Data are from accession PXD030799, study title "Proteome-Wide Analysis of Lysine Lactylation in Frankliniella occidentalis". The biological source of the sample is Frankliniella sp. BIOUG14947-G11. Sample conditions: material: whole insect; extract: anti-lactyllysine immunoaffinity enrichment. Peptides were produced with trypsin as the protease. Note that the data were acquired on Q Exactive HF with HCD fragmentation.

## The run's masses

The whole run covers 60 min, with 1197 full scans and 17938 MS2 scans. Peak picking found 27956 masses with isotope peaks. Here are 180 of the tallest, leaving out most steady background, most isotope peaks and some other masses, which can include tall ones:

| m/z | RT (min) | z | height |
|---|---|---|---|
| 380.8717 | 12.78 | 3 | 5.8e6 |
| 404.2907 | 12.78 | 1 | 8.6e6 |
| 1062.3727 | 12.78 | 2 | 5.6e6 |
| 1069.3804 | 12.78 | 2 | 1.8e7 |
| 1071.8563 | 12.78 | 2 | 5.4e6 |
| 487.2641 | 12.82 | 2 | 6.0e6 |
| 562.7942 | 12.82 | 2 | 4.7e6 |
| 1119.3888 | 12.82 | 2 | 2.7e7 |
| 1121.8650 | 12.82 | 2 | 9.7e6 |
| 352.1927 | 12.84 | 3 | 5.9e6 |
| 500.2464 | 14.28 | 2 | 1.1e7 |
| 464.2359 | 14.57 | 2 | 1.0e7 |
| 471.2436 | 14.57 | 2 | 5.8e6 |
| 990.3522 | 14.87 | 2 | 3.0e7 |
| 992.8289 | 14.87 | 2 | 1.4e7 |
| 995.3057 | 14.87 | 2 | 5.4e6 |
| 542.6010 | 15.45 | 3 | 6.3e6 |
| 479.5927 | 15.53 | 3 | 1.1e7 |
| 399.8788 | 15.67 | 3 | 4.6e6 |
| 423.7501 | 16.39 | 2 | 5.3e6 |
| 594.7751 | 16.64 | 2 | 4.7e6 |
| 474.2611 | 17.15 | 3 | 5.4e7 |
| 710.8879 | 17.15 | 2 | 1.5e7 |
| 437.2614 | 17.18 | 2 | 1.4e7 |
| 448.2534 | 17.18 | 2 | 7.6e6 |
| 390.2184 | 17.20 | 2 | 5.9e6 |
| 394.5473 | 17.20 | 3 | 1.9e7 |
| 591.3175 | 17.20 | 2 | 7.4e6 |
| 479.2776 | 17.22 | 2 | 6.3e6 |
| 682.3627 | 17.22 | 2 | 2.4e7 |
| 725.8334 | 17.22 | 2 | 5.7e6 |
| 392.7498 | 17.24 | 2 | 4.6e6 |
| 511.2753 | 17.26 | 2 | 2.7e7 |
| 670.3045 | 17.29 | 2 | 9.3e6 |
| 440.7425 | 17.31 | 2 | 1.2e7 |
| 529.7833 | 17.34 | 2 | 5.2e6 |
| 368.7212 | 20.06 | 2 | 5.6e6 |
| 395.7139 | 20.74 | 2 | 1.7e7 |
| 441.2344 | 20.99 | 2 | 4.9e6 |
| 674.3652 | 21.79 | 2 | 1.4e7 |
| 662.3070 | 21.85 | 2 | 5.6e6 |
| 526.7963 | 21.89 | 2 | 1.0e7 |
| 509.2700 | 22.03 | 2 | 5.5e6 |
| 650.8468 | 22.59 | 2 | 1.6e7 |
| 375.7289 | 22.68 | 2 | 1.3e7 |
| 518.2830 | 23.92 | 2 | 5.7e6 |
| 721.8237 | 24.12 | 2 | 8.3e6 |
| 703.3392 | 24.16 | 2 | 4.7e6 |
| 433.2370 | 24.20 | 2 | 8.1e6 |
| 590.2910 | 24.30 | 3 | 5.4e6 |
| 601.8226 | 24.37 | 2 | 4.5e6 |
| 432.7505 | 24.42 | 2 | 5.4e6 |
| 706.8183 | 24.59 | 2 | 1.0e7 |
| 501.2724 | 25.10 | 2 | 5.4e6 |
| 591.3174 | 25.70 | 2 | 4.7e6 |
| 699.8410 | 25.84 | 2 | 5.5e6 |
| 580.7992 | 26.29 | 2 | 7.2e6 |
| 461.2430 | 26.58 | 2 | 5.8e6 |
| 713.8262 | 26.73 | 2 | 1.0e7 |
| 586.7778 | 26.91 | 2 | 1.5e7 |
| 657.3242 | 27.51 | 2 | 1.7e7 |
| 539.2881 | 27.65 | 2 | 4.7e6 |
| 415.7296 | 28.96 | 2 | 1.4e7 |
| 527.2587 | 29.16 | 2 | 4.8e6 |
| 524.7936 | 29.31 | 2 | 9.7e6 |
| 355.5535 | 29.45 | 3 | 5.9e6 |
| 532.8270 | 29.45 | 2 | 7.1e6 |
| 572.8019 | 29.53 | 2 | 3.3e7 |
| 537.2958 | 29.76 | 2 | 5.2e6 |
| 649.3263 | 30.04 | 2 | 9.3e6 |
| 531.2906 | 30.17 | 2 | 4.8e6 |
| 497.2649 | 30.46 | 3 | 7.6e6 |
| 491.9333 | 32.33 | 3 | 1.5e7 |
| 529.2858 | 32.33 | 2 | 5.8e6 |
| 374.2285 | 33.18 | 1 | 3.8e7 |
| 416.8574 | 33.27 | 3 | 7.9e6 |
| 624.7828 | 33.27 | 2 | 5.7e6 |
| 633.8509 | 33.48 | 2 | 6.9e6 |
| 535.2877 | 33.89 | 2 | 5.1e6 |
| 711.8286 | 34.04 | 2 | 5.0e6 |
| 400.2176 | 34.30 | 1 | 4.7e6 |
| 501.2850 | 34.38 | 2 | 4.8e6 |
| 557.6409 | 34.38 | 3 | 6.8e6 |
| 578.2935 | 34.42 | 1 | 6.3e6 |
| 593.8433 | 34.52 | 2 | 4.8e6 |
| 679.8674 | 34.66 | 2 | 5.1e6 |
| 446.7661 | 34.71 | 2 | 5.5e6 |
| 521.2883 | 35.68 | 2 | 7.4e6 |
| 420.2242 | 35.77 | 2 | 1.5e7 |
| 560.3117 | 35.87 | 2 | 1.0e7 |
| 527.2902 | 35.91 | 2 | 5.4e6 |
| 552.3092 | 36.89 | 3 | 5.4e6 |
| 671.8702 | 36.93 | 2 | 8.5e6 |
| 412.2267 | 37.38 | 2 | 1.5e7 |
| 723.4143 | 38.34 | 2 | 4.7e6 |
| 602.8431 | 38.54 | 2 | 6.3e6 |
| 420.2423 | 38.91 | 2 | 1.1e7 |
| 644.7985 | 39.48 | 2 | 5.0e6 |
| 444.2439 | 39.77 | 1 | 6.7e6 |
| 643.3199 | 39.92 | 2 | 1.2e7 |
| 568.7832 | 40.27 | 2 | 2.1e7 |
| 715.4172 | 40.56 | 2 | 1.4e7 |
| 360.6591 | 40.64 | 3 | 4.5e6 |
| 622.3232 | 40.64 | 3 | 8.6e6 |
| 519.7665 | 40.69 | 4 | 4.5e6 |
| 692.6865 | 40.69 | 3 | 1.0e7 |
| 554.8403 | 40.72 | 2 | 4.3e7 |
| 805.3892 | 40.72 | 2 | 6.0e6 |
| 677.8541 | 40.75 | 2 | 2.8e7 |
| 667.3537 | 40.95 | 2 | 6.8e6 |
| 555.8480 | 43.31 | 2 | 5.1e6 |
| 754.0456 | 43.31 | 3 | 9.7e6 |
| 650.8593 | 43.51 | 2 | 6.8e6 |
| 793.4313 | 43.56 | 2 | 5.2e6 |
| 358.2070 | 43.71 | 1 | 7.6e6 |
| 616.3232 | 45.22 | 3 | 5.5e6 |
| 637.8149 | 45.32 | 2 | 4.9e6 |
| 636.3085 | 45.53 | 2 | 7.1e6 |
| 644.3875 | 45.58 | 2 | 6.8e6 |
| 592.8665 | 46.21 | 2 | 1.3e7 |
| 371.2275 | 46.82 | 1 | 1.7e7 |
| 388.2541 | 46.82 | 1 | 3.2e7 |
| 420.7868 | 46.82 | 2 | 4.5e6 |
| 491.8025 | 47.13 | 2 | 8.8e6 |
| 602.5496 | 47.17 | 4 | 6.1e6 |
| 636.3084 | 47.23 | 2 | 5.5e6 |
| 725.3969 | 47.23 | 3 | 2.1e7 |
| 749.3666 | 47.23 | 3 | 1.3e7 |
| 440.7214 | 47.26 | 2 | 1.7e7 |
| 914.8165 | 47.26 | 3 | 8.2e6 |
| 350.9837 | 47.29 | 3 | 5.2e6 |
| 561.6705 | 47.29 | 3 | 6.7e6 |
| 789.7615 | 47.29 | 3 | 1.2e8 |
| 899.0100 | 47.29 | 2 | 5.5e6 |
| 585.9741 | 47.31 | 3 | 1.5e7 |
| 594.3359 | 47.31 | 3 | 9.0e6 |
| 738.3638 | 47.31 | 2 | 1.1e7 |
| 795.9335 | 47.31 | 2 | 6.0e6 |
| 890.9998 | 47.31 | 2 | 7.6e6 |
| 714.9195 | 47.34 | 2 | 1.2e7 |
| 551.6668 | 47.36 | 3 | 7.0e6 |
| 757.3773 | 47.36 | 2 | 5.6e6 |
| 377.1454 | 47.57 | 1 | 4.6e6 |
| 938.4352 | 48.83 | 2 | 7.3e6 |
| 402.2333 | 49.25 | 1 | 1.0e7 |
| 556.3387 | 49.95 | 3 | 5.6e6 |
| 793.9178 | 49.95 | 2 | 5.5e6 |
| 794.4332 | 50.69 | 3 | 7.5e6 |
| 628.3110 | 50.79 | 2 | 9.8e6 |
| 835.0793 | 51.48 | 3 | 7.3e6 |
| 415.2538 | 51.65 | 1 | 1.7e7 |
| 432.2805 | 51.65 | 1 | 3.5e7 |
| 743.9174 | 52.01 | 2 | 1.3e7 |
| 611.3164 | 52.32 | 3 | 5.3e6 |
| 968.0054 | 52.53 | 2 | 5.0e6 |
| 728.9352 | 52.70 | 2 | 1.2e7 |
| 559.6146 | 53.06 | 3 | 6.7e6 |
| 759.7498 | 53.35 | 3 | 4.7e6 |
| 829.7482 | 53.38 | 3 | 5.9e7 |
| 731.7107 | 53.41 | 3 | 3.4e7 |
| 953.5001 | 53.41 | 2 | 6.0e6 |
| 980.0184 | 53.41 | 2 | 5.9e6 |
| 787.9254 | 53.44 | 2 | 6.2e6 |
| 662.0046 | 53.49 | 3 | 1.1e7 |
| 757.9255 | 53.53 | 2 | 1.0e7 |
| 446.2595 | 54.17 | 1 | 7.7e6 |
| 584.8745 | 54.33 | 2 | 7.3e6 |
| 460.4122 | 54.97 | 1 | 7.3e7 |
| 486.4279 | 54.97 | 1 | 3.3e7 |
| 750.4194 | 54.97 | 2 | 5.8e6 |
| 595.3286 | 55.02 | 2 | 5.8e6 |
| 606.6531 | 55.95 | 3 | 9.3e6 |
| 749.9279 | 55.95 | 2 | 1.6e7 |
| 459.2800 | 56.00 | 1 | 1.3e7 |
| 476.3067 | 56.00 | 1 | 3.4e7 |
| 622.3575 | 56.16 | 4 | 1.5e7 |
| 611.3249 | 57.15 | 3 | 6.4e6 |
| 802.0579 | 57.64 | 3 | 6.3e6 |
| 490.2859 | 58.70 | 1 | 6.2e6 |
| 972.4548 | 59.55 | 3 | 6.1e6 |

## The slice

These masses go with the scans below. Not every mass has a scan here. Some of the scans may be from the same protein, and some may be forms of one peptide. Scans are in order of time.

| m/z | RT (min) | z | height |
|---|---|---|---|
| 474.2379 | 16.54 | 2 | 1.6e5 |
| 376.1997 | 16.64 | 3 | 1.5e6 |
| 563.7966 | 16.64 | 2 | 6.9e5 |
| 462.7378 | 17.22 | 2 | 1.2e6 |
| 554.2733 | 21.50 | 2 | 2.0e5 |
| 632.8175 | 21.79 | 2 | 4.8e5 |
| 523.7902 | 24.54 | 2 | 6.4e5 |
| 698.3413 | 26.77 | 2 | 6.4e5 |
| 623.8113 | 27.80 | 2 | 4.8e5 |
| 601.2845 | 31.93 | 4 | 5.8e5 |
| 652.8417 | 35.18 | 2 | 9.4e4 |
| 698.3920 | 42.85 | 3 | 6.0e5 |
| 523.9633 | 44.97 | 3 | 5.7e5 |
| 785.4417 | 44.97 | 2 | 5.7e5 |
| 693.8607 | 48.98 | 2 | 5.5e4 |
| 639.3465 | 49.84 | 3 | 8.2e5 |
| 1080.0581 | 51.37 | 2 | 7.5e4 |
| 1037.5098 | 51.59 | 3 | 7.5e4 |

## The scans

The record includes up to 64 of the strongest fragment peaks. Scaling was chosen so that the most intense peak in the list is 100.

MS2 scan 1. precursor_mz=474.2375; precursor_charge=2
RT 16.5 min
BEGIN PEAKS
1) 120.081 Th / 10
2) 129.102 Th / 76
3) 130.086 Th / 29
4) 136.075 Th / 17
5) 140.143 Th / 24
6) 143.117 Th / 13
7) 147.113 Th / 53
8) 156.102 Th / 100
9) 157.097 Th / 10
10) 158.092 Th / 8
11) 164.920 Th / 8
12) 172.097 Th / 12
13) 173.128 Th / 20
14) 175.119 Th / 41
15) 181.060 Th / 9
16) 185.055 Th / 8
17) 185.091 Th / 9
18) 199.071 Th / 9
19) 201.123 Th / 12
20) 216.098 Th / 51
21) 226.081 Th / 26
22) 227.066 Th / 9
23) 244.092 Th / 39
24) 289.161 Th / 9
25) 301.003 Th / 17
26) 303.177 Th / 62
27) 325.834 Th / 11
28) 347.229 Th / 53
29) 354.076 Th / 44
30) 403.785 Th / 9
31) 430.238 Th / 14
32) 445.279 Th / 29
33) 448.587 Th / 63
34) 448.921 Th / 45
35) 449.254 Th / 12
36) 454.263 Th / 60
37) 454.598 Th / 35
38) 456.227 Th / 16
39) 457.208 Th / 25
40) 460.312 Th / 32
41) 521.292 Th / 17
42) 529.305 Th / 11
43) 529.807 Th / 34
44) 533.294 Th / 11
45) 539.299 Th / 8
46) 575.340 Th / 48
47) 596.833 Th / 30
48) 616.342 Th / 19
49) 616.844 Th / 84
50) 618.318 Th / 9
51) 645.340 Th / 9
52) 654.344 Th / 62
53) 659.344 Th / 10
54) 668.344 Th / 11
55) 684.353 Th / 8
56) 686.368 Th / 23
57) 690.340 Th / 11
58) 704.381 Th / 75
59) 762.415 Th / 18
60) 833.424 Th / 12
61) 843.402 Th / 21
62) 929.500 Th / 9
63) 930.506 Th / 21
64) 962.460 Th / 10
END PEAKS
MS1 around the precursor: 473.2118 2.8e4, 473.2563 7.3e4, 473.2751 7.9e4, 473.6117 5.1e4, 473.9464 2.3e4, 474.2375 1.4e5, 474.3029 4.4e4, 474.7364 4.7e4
Fragment matches:
m/z 147.113: y1
m/z 347.229: y2
m/z 460.312: y3
m/z 575.340: y4
m/z 704.381: y5
m/z 833.424: y6
m/z 244.092: b2
m/z 129.102: y1-H2O
m/z 130.086: y1-NH3
m/z 686.368: y5-H2O
m/z 226.081: b2-H2O
m/z 227.066: b2-NH3
m/z 216.098: a2
Matches: {"NEEDLK[Lactyl]K": 0.90}

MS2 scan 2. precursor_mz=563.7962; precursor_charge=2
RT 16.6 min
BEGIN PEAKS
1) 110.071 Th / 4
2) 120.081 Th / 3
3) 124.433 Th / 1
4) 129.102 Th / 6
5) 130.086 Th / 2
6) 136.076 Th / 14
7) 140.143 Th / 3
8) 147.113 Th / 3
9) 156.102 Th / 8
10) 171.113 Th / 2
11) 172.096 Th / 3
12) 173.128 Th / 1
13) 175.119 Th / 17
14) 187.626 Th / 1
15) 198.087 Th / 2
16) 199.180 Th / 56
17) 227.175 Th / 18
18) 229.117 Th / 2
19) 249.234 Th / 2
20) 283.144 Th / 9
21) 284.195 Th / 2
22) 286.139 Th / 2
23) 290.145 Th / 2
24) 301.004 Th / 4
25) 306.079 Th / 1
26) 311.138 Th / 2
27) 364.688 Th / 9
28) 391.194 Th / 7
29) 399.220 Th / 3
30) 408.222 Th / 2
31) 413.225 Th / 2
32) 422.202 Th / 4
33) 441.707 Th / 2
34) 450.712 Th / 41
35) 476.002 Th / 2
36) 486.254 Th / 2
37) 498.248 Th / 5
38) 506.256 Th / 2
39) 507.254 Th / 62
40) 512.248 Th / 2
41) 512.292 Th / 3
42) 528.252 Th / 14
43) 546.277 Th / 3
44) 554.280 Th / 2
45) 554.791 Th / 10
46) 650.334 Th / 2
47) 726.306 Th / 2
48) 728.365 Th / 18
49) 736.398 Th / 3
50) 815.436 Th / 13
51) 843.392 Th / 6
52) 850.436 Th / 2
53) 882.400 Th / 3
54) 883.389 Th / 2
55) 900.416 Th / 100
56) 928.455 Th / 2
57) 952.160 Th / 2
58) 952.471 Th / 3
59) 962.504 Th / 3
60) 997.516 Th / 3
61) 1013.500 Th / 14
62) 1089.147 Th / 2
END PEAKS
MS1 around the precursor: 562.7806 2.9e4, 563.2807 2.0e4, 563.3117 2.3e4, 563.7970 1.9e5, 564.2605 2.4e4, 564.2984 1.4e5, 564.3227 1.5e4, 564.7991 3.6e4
Fragment matches:
m/z 175.119: y1
m/z 290.145: y2
m/z 391.194: y3
m/z 528.252: y4
m/z 728.365: y5
m/z 364.688: y5^2+
m/z 843.392: y6
m/z 422.202: y6^2+
m/z 900.416: y7
m/z 450.712: y7^2+
m/z 1013.500: y8
m/z 507.254: y8^2+
m/z 227.175: b2
m/z 284.195: b3
m/z 399.220: b4
m/z 736.398: b6
m/z 952.471: b8
m/z 882.400: y7-H2O
m/z 883.389: y7-NH3
m/z 441.707: y7-H2O^2+
m/z 498.248: y8-H2O^2+
m/z 199.180: a2
m/z 554.791: precursor-H2O^2+
m/z 171.113: int(LG)
m/z 286.139: int(LGD)
m/z 486.254: int(LGDK[Lactyl])
m/z 110.071: immonium H
Matches: {"ILGDK[Lactyl]HTDR": 0.90}

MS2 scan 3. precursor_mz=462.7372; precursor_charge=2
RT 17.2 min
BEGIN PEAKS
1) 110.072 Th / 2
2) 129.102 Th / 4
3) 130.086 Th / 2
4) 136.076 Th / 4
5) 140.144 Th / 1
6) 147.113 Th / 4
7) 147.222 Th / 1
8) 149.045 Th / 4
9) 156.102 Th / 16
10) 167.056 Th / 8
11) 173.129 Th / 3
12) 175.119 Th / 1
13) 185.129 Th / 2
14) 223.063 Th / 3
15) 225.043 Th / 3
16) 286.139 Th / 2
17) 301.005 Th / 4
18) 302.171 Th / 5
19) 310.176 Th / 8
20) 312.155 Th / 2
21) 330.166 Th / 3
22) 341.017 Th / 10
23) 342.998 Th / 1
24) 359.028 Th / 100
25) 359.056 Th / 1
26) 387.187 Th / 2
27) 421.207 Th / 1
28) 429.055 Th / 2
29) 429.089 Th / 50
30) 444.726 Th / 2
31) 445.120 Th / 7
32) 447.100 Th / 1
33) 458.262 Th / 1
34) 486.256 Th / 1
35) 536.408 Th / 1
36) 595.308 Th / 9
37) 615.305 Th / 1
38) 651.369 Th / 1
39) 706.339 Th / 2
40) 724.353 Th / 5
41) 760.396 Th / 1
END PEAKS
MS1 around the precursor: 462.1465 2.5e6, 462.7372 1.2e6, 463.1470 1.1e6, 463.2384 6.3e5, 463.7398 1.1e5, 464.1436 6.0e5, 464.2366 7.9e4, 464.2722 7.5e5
Fragment matches:
m/z 147.113: y1
m/z 310.176: y2
m/z 595.308: y5
m/z 724.353: y6
m/z 330.166: b2
m/z 387.187: b3
m/z 486.256: b4
m/z 615.305: b5
m/z 129.102: y1-H2O
m/z 130.086: y1-NH3
m/z 421.207: y3-H2O
m/z 706.339: y6-H2O
m/z 312.155: b2-H2O
m/z 173.129: a1
m/z 302.171: a2
m/z 458.262: a4
m/z 136.076: immonium Y
Matches: {"K[Lactyl]EGVEYK": 0.90}

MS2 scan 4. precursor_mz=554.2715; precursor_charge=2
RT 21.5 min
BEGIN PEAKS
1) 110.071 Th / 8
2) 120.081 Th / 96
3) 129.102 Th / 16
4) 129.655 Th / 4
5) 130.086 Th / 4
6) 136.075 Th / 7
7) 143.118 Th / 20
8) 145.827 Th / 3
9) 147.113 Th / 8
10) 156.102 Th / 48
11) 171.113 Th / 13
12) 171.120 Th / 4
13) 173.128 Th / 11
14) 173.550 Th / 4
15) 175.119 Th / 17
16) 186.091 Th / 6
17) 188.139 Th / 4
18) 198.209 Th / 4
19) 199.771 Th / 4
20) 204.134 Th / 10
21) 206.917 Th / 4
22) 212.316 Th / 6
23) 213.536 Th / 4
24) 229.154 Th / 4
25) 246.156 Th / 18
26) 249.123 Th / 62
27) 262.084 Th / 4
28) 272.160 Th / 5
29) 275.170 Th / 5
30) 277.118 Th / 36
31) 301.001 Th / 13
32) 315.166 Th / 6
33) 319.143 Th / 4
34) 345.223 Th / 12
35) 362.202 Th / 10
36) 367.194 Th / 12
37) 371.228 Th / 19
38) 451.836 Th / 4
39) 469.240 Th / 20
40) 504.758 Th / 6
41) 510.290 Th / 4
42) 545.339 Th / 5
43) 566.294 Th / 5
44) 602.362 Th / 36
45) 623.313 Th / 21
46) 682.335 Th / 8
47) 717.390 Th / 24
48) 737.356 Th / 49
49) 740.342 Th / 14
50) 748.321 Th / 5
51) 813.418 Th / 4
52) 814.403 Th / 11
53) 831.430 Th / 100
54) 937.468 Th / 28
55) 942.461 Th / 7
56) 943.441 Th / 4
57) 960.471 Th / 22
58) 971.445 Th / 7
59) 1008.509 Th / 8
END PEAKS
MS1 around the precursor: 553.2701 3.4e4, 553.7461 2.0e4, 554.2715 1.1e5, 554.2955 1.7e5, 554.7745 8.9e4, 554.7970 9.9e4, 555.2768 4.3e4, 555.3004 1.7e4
Fragment matches:
m/z 175.119: y1
m/z 246.156: y2
m/z 345.223: y3
m/z 545.339: y4
m/z 602.362: y5
m/z 717.390: y6
m/z 831.430: y7
m/z 960.471: y8
m/z 277.118: b2
m/z 813.418: y7-H2O
m/z 814.403: y7-NH3
m/z 942.461: y8-H2O
m/z 943.441: y8-NH3
m/z 249.123: a2
m/z 143.118: int(VA-CO)
m/z 171.113: int(VA)
m/z 371.228: int(K[Lactyl]VA)
m/z 120.081: immonium F
Matches: {"FENDGK[Lactyl]VAR": 0.90}

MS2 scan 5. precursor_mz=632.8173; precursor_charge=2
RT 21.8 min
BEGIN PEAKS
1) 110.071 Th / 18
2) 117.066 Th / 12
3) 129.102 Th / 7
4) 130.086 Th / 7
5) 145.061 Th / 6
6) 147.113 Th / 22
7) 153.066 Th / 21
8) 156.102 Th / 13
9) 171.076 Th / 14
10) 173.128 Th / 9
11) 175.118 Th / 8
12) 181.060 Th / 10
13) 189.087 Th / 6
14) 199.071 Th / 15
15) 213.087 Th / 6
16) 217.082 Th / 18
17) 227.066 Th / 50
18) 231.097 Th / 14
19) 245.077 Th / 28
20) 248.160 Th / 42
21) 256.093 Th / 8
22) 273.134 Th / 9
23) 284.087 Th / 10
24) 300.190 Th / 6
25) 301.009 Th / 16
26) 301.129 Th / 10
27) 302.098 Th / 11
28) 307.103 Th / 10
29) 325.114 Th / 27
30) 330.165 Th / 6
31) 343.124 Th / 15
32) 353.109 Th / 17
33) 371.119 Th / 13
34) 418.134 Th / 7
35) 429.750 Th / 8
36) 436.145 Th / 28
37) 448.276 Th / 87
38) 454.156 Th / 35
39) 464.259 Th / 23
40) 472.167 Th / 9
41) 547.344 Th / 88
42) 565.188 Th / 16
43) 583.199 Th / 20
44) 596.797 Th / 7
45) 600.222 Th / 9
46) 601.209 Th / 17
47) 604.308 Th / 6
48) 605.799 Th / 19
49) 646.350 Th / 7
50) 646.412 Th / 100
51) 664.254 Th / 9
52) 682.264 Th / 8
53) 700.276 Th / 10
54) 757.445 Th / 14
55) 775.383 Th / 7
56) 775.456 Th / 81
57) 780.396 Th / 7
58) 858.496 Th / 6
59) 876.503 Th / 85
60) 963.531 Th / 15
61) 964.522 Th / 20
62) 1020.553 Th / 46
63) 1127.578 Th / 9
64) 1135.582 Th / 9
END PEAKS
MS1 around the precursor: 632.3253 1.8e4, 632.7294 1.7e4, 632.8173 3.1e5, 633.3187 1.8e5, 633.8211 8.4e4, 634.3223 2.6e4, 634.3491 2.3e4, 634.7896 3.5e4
Fragment matches:
m/z 147.113: y1
m/z 248.160: y2
m/z 448.276: y3
m/z 547.344: y4
m/z 646.412: y5
m/z 775.456: y6
m/z 876.503: y7
m/z 963.531: y8
m/z 1020.553: y9
m/z 1135.582: y10
m/z 245.077: b2
m/z 302.098: b3
m/z 129.102: y1-H2O
m/z 130.086: y1-NH3
m/z 757.445: y6-H2O
m/z 858.496: y7-H2O
m/z 429.750: y7-H2O^2+
m/z 227.066: b2-H2O
m/z 284.087: b3-H2O
m/z 371.119: b4-H2O
m/z 472.167: b5-H2O
m/z 601.209: b6-H2O
m/z 700.276: b7-H2O
m/z 217.082: a2
m/z 117.066: int(GS-CO)
m/z 145.061: int(GS)
m/z 171.076: int(ST-H2O)
m/z 189.087: int(ST)
m/z 213.087: int(TE-H2O)
m/z 231.097: int(TE)
m/z 300.190: int(VK[Lactyl])
m/z 330.165: int(TEV)
Matches: {"EDGSTEVVK[Lactyl]TK": 0.90}

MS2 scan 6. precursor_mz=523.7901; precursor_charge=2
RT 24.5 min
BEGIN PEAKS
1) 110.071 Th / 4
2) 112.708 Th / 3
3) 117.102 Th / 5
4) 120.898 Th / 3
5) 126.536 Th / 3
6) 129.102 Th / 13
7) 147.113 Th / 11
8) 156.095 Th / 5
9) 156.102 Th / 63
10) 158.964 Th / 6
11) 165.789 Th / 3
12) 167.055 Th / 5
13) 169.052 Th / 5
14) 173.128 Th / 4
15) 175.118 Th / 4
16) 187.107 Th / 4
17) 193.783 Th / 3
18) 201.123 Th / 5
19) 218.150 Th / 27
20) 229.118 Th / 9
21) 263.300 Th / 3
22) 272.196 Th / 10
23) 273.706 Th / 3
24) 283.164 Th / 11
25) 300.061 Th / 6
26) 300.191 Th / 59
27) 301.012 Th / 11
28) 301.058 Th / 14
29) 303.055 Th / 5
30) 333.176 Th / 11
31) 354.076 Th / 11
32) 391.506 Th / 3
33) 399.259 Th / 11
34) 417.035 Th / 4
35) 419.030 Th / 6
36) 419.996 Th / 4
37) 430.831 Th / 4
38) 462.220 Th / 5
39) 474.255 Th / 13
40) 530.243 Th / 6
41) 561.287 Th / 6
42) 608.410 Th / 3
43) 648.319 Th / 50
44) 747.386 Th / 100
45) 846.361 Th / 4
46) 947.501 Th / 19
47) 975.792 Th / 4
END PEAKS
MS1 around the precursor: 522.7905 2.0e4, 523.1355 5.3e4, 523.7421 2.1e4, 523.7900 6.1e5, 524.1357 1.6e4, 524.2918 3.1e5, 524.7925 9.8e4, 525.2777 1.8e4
Fragment matches:
m/z 147.113: y1
m/z 218.150: y2
m/z 333.176: y3
m/z 462.220: y4
m/z 561.287: y5
m/z 648.319: y6
m/z 747.386: y7
m/z 947.501: y8
m/z 474.255: y8^2+
m/z 300.191: b2
m/z 399.259: b3
m/z 129.102: y1-H2O
m/z 201.123: y2-NH3
m/z 283.164: b2-NH3
m/z 272.196: a2
m/z 187.107: int(VS)
m/z 229.118: int(VE)
Matches: {"VK[Lactyl]VSVEDAK": 0.90}

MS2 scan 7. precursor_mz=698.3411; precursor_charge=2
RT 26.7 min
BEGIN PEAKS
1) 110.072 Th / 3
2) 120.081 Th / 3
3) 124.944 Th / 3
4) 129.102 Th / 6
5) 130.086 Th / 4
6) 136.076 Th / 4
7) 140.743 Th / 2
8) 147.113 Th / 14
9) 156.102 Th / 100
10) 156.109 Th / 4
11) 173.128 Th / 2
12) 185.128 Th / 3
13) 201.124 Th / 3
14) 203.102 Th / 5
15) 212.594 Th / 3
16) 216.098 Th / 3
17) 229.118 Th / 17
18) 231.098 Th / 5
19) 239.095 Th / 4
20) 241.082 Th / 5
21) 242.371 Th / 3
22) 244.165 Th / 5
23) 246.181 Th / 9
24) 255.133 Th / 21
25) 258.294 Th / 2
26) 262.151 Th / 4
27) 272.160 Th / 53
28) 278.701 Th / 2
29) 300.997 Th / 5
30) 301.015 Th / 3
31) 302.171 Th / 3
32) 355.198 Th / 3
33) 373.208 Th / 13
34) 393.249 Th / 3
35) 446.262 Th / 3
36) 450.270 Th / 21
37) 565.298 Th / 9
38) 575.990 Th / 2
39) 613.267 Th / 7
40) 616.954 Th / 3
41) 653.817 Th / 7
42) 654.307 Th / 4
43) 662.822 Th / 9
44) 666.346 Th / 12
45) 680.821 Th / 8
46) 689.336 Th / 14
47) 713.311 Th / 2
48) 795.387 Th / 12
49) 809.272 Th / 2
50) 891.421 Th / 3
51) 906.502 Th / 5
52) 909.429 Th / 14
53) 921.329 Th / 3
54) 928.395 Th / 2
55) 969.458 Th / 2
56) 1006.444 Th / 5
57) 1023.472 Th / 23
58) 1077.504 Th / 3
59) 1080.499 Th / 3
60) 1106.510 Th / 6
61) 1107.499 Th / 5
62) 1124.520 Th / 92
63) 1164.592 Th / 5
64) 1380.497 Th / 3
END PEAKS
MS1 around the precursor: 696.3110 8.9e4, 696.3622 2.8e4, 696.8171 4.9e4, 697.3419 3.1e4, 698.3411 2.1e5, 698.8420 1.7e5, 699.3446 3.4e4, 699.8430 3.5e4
Fragment matches:
m/z 147.113: y1
m/z 246.181: y2
m/z 393.249: y3
m/z 450.270: y4
m/z 565.298: y5
m/z 666.346: y6
m/z 795.387: y7
m/z 909.429: y8
m/z 1023.472: y9
m/z 1124.520: y10
m/z 662.822: y11^2+
m/z 272.160: b2
m/z 373.208: b3
m/z 129.102: y1-H2O
m/z 130.086: y1-NH3
m/z 891.421: y8-H2O
m/z 1006.444: y9-NH3
m/z 1106.510: y10-H2O
m/z 1107.499: y10-NH3
m/z 653.817: y11-H2O^2+
m/z 654.307: y11-NH3^2+
m/z 255.133: b2-NH3
m/z 355.198: b3-H2O
m/z 713.311: b6-NH3
m/z 928.395: b8-H2O
m/z 244.165: a2
m/z 689.336: precursor-H2O^2+
m/z 203.102: int(ET-CO)
m/z 216.098: int(TN)
m/z 231.098: int(ET)
m/z 302.171: int(K[Lactyl]T)
m/z 120.081: immonium F
Matches: {"AK[Lactyl]TNNETDGFVK": 0.90}

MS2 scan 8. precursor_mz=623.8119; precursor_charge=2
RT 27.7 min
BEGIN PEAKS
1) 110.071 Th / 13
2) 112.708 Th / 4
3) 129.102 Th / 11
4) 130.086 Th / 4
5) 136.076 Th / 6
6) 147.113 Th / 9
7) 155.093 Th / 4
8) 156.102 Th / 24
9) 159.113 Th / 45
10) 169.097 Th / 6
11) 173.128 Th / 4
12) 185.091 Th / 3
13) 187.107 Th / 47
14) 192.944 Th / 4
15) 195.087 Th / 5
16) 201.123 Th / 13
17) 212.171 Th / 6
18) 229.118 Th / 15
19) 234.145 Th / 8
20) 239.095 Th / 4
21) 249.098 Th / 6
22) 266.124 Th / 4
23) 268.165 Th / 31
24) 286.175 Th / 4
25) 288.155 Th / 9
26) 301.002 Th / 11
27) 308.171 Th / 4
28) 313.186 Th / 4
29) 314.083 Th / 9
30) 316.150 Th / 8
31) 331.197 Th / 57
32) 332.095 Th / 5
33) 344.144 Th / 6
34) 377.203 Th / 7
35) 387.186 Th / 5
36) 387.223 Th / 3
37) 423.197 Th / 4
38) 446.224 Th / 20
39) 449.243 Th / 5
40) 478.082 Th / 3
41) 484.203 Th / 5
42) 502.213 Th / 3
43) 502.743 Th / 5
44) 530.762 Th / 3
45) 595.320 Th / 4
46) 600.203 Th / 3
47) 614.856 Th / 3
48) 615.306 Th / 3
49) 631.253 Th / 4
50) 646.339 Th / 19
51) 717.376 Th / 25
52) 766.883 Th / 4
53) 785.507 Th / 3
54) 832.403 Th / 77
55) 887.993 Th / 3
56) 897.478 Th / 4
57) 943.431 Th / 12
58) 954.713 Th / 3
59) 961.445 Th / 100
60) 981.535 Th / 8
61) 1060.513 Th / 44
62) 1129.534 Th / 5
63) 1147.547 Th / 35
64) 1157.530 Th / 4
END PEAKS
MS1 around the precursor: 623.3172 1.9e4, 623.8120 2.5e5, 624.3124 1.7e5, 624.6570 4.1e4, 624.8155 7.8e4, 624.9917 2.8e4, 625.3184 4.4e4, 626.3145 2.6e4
Fragment matches:
m/z 147.113: y1
m/z 234.145: y2
m/z 331.197: y3
m/z 446.224: y4
m/z 646.339: y5
m/z 717.376: y6
m/z 832.403: y7
m/z 961.445: y8
m/z 1060.513: y9
m/z 530.762: y9^2+
m/z 1147.547: y10
m/z 187.107: b2
m/z 286.175: b3
m/z 129.102: y1-H2O
m/z 130.086: y1-NH3
m/z 313.186: y3-H2O
m/z 943.431: y8-H2O
m/z 1129.534: y10-H2O
m/z 169.097: b2-H2O
m/z 268.165: b3-H2O
m/z 159.113: a2
m/z 185.091: int(PS)
m/z 201.123: int(VE-CO)
m/z 229.118: int(VE)
m/z 288.155: int(K[Lactyl]D-CO)
m/z 316.150: int(K[Lactyl]D)
m/z 344.144: int(VED)
m/z 387.186: int(DAK[Lactyl])
m/z 502.213: int(DAK[Lactyl]D)
Matches: {"VSVEDAK[Lactyl]DPSK": 0.90}

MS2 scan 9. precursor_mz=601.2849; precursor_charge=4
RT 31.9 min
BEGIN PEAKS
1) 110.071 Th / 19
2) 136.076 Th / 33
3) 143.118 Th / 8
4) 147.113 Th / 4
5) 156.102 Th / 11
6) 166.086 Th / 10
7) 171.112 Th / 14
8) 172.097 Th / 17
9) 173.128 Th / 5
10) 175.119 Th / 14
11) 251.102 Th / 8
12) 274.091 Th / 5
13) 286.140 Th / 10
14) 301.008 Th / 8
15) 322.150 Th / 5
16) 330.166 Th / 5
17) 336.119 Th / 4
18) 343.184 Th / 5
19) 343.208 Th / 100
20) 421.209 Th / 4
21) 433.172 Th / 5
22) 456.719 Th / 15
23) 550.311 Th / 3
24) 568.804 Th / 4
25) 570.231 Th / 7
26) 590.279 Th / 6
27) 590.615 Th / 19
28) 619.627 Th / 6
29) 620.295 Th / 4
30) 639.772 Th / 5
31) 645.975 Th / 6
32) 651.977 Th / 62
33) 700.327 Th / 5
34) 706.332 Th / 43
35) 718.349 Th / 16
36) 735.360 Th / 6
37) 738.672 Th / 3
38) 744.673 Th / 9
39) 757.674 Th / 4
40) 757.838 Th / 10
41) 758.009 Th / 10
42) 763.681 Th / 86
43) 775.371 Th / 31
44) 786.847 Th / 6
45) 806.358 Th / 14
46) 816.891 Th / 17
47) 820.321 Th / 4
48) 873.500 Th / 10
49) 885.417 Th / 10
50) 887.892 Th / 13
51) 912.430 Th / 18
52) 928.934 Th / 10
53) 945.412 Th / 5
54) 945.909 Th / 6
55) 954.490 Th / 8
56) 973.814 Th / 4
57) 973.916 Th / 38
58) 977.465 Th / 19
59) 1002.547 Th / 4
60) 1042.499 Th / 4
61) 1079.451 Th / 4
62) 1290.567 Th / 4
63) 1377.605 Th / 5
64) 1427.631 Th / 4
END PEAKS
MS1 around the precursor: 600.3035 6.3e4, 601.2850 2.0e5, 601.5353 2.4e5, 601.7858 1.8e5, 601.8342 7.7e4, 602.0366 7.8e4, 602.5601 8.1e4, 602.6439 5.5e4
Fragment matches:
m/z 175.119: y1
m/z 343.208: y3
m/z 718.349: y6
m/z 775.371: y7
m/z 912.430: y8
m/z 456.719: y8^2+
m/z 928.934: y15^2+
m/z 619.627: y15^3+
m/z 977.465: y16^2+
m/z 651.977: y16^3+
m/z 706.332: y17^3+
m/z 744.673: y18^3+
m/z 763.681: y19^3+
m/z 171.112: b2
m/z 286.140: b3
m/z 700.327: y6-H2O
m/z 143.118: a2
m/z 336.119: int(GDY)
m/z 433.172: int(GDYP)
m/z 110.071: immonium H
m/z 136.076: immonium Y
Matches: {"IGDYPPEYNQK[hydroxyisobutyryl]VHGPYDPAR": 0.75}

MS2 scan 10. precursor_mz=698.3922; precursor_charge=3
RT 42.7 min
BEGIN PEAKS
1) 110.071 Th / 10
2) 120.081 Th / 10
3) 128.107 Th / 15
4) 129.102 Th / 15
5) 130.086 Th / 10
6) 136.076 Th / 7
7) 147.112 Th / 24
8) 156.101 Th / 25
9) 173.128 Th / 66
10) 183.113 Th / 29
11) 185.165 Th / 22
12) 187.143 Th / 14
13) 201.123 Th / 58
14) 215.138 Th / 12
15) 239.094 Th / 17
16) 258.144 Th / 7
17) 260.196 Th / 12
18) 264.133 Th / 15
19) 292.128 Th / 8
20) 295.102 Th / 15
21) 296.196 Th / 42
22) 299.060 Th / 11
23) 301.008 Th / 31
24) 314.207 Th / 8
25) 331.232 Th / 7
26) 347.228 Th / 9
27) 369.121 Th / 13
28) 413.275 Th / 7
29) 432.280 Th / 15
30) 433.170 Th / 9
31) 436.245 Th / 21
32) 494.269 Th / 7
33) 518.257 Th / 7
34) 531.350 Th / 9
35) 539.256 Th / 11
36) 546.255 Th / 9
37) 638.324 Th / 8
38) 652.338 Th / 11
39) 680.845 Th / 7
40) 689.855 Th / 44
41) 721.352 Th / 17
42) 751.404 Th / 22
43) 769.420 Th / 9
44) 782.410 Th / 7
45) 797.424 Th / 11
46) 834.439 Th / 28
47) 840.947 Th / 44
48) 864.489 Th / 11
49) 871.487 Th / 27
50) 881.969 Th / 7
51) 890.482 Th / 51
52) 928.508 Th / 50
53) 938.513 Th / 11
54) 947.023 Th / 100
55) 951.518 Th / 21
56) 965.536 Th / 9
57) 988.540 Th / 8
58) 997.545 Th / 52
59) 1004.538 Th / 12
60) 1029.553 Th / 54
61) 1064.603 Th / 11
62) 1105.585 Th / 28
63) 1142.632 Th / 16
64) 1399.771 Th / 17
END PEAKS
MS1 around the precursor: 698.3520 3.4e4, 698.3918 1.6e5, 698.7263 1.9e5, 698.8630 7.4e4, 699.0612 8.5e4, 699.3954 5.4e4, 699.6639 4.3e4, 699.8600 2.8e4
Fragment matches:
m/z 147.112: y1
m/z 260.196: y2
m/z 331.232: y3
m/z 432.280: y4
m/z 531.350: y5
m/z 871.487: y8
m/z 436.245: y8^2+
m/z 928.508: y9
m/z 1029.553: y10
m/z 1142.632: y11
m/z 1399.771: y13
m/z 797.424: y15^2+
m/z 840.947: y16^2+
m/z 890.482: y17^2+
m/z 947.023: y18^2+
m/z 997.545: y19^2+
m/z 201.123: b2
m/z 314.207: b3
m/z 413.275: b4
m/z 751.404: b8
m/z 951.518: b9
m/z 1064.603: b10
m/z 881.969: b17^2+
m/z 129.102: y1-H2O
m/z 130.086: y1-NH3
m/z 938.513: y18-NH3^2+
m/z 988.540: y19-H2O^2+
m/z 183.113: b2-H2O
m/z 296.196: b3-H2O
m/z 173.128: a2
m/z 187.143: int(TL-CO)
m/z 215.138: int(TL)
m/z 258.144: int(GK[Lactyl])
m/z 110.071: immonium H
Matches: {"VTLVSGHGK[Lactyl]ITGPNEVTALK": 0.90}

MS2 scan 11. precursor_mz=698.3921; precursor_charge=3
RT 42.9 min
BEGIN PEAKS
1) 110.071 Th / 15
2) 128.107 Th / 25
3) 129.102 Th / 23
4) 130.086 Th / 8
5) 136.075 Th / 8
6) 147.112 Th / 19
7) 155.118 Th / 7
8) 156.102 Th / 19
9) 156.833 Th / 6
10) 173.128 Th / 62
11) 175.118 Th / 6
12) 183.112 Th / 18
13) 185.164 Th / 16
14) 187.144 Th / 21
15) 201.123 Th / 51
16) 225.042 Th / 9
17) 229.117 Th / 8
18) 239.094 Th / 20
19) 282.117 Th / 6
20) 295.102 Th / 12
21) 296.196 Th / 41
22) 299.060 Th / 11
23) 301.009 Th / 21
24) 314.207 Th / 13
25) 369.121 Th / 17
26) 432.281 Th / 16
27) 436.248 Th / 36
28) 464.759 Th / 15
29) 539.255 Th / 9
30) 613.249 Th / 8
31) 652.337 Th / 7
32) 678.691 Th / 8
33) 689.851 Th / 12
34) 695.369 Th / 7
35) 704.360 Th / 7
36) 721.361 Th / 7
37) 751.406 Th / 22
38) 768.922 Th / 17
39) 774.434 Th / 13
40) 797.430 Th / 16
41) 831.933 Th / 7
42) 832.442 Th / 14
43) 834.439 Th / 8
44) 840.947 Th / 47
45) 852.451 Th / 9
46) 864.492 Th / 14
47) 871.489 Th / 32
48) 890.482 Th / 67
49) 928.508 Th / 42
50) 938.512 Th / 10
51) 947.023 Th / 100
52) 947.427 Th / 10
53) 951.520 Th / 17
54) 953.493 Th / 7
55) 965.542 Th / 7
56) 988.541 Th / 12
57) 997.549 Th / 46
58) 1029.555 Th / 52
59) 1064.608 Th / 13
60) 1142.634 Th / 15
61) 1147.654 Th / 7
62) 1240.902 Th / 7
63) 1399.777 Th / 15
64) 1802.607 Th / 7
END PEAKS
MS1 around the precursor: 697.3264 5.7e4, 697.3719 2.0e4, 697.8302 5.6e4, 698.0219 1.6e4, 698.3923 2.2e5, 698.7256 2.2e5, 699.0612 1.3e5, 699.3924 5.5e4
The same precursor as scan 10 and at about the same time. Recurring here: scan 10's y10, y11, y13, y15^2+, y16^2+, y17^2+, y18^2+ and y19^2+.
Fragment matches:
m/z 147.112: y1
m/z 432.281: y4
m/z 774.434: y7
m/z 871.489: y8
m/z 436.248: y8^2+
m/z 928.508: y9
m/z 464.759: y9^2+
m/z 1029.555: y10
m/z 1142.634: y11
m/z 1399.777: y13
m/z 768.922: y14^2+
m/z 797.430: y15^2+
m/z 840.947: y16^2+
m/z 890.482: y17^2+
m/z 947.023: y18^2+
m/z 997.549: y19^2+
m/z 201.123: b2
m/z 314.207: b3
m/z 751.406: b8
m/z 951.520: b9
m/z 1064.608: b10
m/z 129.102: y1-H2O
m/z 130.086: y1-NH3
m/z 832.442: y16-NH3^2+
m/z 938.512: y18-NH3^2+
m/z 988.541: y19-H2O^2+
m/z 183.112: b2-H2O
m/z 296.196: b3-H2O
m/z 1147.654: b11-H2O
m/z 173.128: a2
m/z 229.117: int(EV)
m/z 282.117: int(SGH)
m/z 110.071: immonium H
Matches: {"VTLVSGHGK[Lactyl]ITGPNEVTALK": 0.90}

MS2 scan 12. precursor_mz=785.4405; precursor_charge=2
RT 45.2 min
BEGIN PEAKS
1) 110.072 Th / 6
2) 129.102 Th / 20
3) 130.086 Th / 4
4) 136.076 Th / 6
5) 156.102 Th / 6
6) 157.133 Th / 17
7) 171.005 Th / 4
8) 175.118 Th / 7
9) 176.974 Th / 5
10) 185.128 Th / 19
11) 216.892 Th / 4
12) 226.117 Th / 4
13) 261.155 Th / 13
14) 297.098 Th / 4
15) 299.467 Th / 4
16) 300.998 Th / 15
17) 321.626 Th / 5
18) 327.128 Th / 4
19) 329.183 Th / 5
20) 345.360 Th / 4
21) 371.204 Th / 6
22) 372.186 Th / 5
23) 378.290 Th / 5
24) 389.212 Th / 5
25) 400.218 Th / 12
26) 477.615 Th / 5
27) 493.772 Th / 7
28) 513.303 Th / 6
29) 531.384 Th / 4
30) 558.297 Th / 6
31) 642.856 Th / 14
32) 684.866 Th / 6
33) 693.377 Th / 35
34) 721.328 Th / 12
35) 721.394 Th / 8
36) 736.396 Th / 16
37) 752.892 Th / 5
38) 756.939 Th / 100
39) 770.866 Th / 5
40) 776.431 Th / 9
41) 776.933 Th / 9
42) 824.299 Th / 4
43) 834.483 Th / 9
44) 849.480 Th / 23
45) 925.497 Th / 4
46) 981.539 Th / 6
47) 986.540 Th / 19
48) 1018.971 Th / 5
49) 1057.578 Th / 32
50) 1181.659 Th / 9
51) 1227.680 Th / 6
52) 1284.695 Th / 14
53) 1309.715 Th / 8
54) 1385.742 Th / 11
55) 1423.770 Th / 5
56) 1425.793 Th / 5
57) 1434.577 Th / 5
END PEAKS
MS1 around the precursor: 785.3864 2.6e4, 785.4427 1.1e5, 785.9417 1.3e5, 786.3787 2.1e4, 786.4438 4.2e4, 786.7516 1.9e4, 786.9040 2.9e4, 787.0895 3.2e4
Fragment matches:
m/z 261.155: y2
m/z 389.212: y3
m/z 736.396: y5
m/z 849.480: y6
m/z 986.540: y7
m/z 493.772: y7^2+
m/z 1057.578: y8
m/z 1227.680: y10
m/z 1284.695: y11
m/z 642.856: y11^2+
m/z 1385.742: y12
m/z 693.377: y12^2+
m/z 185.128: b2
m/z 400.218: b5
m/z 513.303: b6
m/z 721.394: b8
m/z 834.483: b9
m/z 981.539: b10
m/z 1181.659: b11
m/z 1309.715: b12
m/z 1423.770: b13
m/z 129.102: y1-H2O
m/z 130.086: y1-NH3
m/z 371.204: y3-H2O
m/z 372.186: y3-NH3
m/z 684.866: y12-NH3^2+
m/z 157.133: a2
m/z 776.431: precursor-H2O^2+
m/z 776.933: precursor-NH3^2+
m/z 329.183: int(K[Lactyl]Q)
m/z 110.072: immonium H
Matches: {"ALTGGIAHLFK[Lactyl]QNK": 0.90}

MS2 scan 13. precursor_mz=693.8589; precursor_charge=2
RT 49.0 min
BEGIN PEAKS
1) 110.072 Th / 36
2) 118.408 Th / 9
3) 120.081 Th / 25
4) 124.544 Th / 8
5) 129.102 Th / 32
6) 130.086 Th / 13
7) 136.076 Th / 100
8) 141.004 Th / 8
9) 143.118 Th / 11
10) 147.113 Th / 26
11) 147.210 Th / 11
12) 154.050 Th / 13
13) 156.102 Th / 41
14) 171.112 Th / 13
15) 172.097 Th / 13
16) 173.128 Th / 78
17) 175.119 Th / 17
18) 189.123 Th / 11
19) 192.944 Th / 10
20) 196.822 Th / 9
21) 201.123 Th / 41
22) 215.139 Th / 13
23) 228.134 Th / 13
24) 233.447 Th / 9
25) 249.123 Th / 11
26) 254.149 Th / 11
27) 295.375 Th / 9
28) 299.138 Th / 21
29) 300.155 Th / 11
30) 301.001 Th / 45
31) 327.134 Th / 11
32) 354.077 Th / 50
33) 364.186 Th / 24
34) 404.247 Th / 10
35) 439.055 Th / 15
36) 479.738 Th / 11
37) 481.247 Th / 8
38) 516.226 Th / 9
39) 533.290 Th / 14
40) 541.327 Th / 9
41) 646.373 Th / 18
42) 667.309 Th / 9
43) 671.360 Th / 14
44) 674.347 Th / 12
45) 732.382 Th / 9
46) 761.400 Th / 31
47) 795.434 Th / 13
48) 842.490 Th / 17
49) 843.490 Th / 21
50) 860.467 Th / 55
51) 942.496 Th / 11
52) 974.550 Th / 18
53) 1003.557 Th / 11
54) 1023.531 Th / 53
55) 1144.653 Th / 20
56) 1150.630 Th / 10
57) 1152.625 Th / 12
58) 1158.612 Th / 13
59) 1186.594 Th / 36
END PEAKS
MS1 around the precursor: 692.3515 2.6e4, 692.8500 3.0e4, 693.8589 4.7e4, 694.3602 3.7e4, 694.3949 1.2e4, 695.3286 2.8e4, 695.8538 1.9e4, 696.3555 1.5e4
Fragment matches:
m/z 147.113: y1
m/z 404.247: y3
m/z 533.290: y4
m/z 646.373: y5
m/z 761.400: y6
m/z 860.467: y7
m/z 1023.531: y8
m/z 1186.594: y9
m/z 201.123: b2
m/z 364.186: b3
m/z 129.102: y1-H2O
m/z 130.086: y1-NH3
m/z 173.128: a2
m/z 299.138: int(YY-CO)
m/z 300.155: int(IEG)
m/z 327.134: int(YY)
m/z 136.076: immonium Y
Matches: {"SLYYVDIEGK[Lactyl]K": 0.90}

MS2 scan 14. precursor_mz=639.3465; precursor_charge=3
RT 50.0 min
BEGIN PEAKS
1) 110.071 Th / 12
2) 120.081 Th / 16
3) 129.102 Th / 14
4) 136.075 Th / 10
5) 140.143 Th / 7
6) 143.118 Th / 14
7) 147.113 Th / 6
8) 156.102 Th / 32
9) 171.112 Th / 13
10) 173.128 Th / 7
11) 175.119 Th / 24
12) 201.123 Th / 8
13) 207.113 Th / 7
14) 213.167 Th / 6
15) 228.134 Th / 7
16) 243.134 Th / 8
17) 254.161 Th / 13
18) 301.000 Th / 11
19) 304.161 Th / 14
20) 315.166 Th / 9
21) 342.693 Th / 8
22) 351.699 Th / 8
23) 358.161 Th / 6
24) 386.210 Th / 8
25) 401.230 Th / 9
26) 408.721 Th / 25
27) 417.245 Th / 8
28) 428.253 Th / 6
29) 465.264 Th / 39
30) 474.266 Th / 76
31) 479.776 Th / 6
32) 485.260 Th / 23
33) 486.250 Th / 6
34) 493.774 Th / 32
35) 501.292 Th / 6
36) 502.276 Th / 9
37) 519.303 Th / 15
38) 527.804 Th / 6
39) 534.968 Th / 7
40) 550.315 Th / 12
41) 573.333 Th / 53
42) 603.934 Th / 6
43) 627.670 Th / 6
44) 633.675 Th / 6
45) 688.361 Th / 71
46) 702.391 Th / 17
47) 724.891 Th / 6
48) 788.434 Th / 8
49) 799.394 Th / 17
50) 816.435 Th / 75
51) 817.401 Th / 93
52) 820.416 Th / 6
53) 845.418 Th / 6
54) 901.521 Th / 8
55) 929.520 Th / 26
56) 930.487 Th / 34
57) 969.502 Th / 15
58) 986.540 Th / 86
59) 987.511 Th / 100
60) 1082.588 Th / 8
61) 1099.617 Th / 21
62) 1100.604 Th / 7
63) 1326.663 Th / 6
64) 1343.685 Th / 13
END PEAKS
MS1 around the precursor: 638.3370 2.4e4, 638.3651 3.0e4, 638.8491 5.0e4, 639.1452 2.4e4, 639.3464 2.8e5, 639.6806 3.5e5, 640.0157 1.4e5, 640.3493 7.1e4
Fragment matches:
m/z 175.119: y1
m/z 304.161: y2
m/z 417.245: y3
m/z 474.266: y4
m/z 573.333: y5
m/z 688.361: y6
m/z 817.401: y7
m/z 930.487: y8
m/z 987.511: y9
m/z 254.161: b2
m/z 401.230: b3
m/z 502.276: b4
m/z 702.391: b5
m/z 351.699: b5^2+
m/z 816.435: b6
m/z 408.721: b6^2+
m/z 929.520: b7
m/z 465.264: b7^2+
m/z 986.540: b8
m/z 493.774: b8^2+
m/z 1099.617: b9
m/z 550.315: b9^2+
m/z 1343.685: b11
m/z 799.394: y7-H2O
m/z 342.693: b5-H2O^2+
m/z 1082.588: b9-NH3
m/z 1326.663: b11-NH3
m/z 901.521: a7
m/z 633.675: precursor-NH3^3+
m/z 143.118: int(LG-CO)
m/z 171.112: int(LG)
m/z 228.134: int(NL)
m/z 243.134: int(LE)
m/z 315.166: int(K[Lactyl]N)
m/z 358.161: int(LED)
m/z 120.081: immonium F
Matches: {"RPFTK[Lactyl]NLGLEDVGIER": 0.90}

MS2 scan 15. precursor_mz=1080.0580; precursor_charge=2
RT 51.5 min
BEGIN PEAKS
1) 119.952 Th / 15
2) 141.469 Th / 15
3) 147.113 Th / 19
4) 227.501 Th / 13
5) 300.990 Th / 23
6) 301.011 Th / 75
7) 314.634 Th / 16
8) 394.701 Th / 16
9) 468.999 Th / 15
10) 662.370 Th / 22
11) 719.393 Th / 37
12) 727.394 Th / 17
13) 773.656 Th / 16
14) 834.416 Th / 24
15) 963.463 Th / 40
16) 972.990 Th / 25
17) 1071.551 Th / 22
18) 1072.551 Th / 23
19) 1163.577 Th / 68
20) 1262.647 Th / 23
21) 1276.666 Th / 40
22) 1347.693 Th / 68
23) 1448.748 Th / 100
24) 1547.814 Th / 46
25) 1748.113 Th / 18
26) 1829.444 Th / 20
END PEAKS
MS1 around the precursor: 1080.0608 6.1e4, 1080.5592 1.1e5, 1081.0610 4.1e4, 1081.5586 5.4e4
Fragment matches:
m/z 147.113: y1
m/z 662.370: y6
m/z 719.393: y7
m/z 834.416: y8
m/z 963.463: y9
m/z 1163.577: y10
m/z 1276.666: y11
m/z 1347.693: y12
m/z 1448.748: y13
m/z 1547.814: y14
m/z 972.990: y18^2+
m/z 1071.551: precursor-NH3^2+
Matches: {"ITGPNEVTALK[Lactyl]EDGSTEVVK": 0.90}

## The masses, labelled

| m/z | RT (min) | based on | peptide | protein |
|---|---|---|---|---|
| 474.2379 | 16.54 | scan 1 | NEEDLK[Lactyl]K | Dihydrolipoyl dehydrogenase (A0A9C6WWR8) |
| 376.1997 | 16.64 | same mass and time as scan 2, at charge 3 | ILGDK[Lactyl]HTDR | Dihydrolipoyl dehydrogenase (A0A9C6WWR8) |
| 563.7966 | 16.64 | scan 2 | ILGDK[Lactyl]HTDR | Dihydrolipoyl dehydrogenase (A0A9C6WWR8) |
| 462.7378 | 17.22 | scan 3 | K[Lactyl]EGVEYK | Dihydrolipoyl dehydrogenase (A0A9C6WWR8) |
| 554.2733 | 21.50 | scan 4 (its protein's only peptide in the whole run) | FENDGK[Lactyl]VAR | Basigin isoform X1 (A0A6J1T5V5) (rests on one peptide) |
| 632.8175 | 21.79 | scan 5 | EDGSTEVVK[Lactyl]TK | Dihydrolipoyl dehydrogenase (A0A9C6WWR8) |
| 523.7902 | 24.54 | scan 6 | VK[Lactyl]VSVEDAK | Dihydrolipoyl dehydrogenase (A0A9C6WWR8) |
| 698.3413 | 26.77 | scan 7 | AK[Lactyl]TNNETDGFVK | Dihydrolipoyl dehydrogenase (A0A9C6WWR8) |
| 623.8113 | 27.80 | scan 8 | VSVEDAK[Lactyl]DPSK | Dihydrolipoyl dehydrogenase (A0A9C6WWR8) |
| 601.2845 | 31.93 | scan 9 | IGDYPPEYNQK[hydroxyisobutyryl]VHGPYDPAR (uncertain) | a variant or close relative of ATP synthase subunit f, mitochondrial (A0A9C6X6F7), if the peptide is right |
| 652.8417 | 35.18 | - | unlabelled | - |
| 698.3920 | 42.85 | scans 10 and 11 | VTLVSGHGK[Lactyl]ITGPNEVTALK | Dihydrolipoyl dehydrogenase (A0A9C6WWR8) |
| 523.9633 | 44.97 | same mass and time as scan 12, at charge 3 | ALTGGIAHLFK[Lactyl]QNK | Dihydrolipoyl dehydrogenase (A0A9C6WWR8) |
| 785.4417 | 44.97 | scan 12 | ALTGGIAHLFK[Lactyl]QNK | Dihydrolipoyl dehydrogenase (A0A9C6WWR8) |
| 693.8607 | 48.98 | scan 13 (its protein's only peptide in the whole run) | SLYYVDIEGK[Lactyl]K | Regucalcin (A0A6J1S6C6) (rests on one peptide) |
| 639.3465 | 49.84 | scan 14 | RPFTK[Lactyl]NLGLEDVGIER | Dihydrolipoyl dehydrogenase (A0A9C6WWR8) |
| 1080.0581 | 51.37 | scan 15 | ITGPNEVTALK[Lactyl]EDGSTEVVK | Dihydrolipoyl dehydrogenase (A0A9C6WWR8) |
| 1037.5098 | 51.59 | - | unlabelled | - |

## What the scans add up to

- Scans 1, 2, 3, 5, 6, 7, 8, 10, 11, 12, 14 and 15: 11 peptides of Dihydrolipoyl dehydrogenase (LOC113213499, A0A9C6WWR8, Frankliniella occidentalis). These scans cover residues 132-176, 287-299, 315-330, 404-416 and 428-448 of its 508 residues.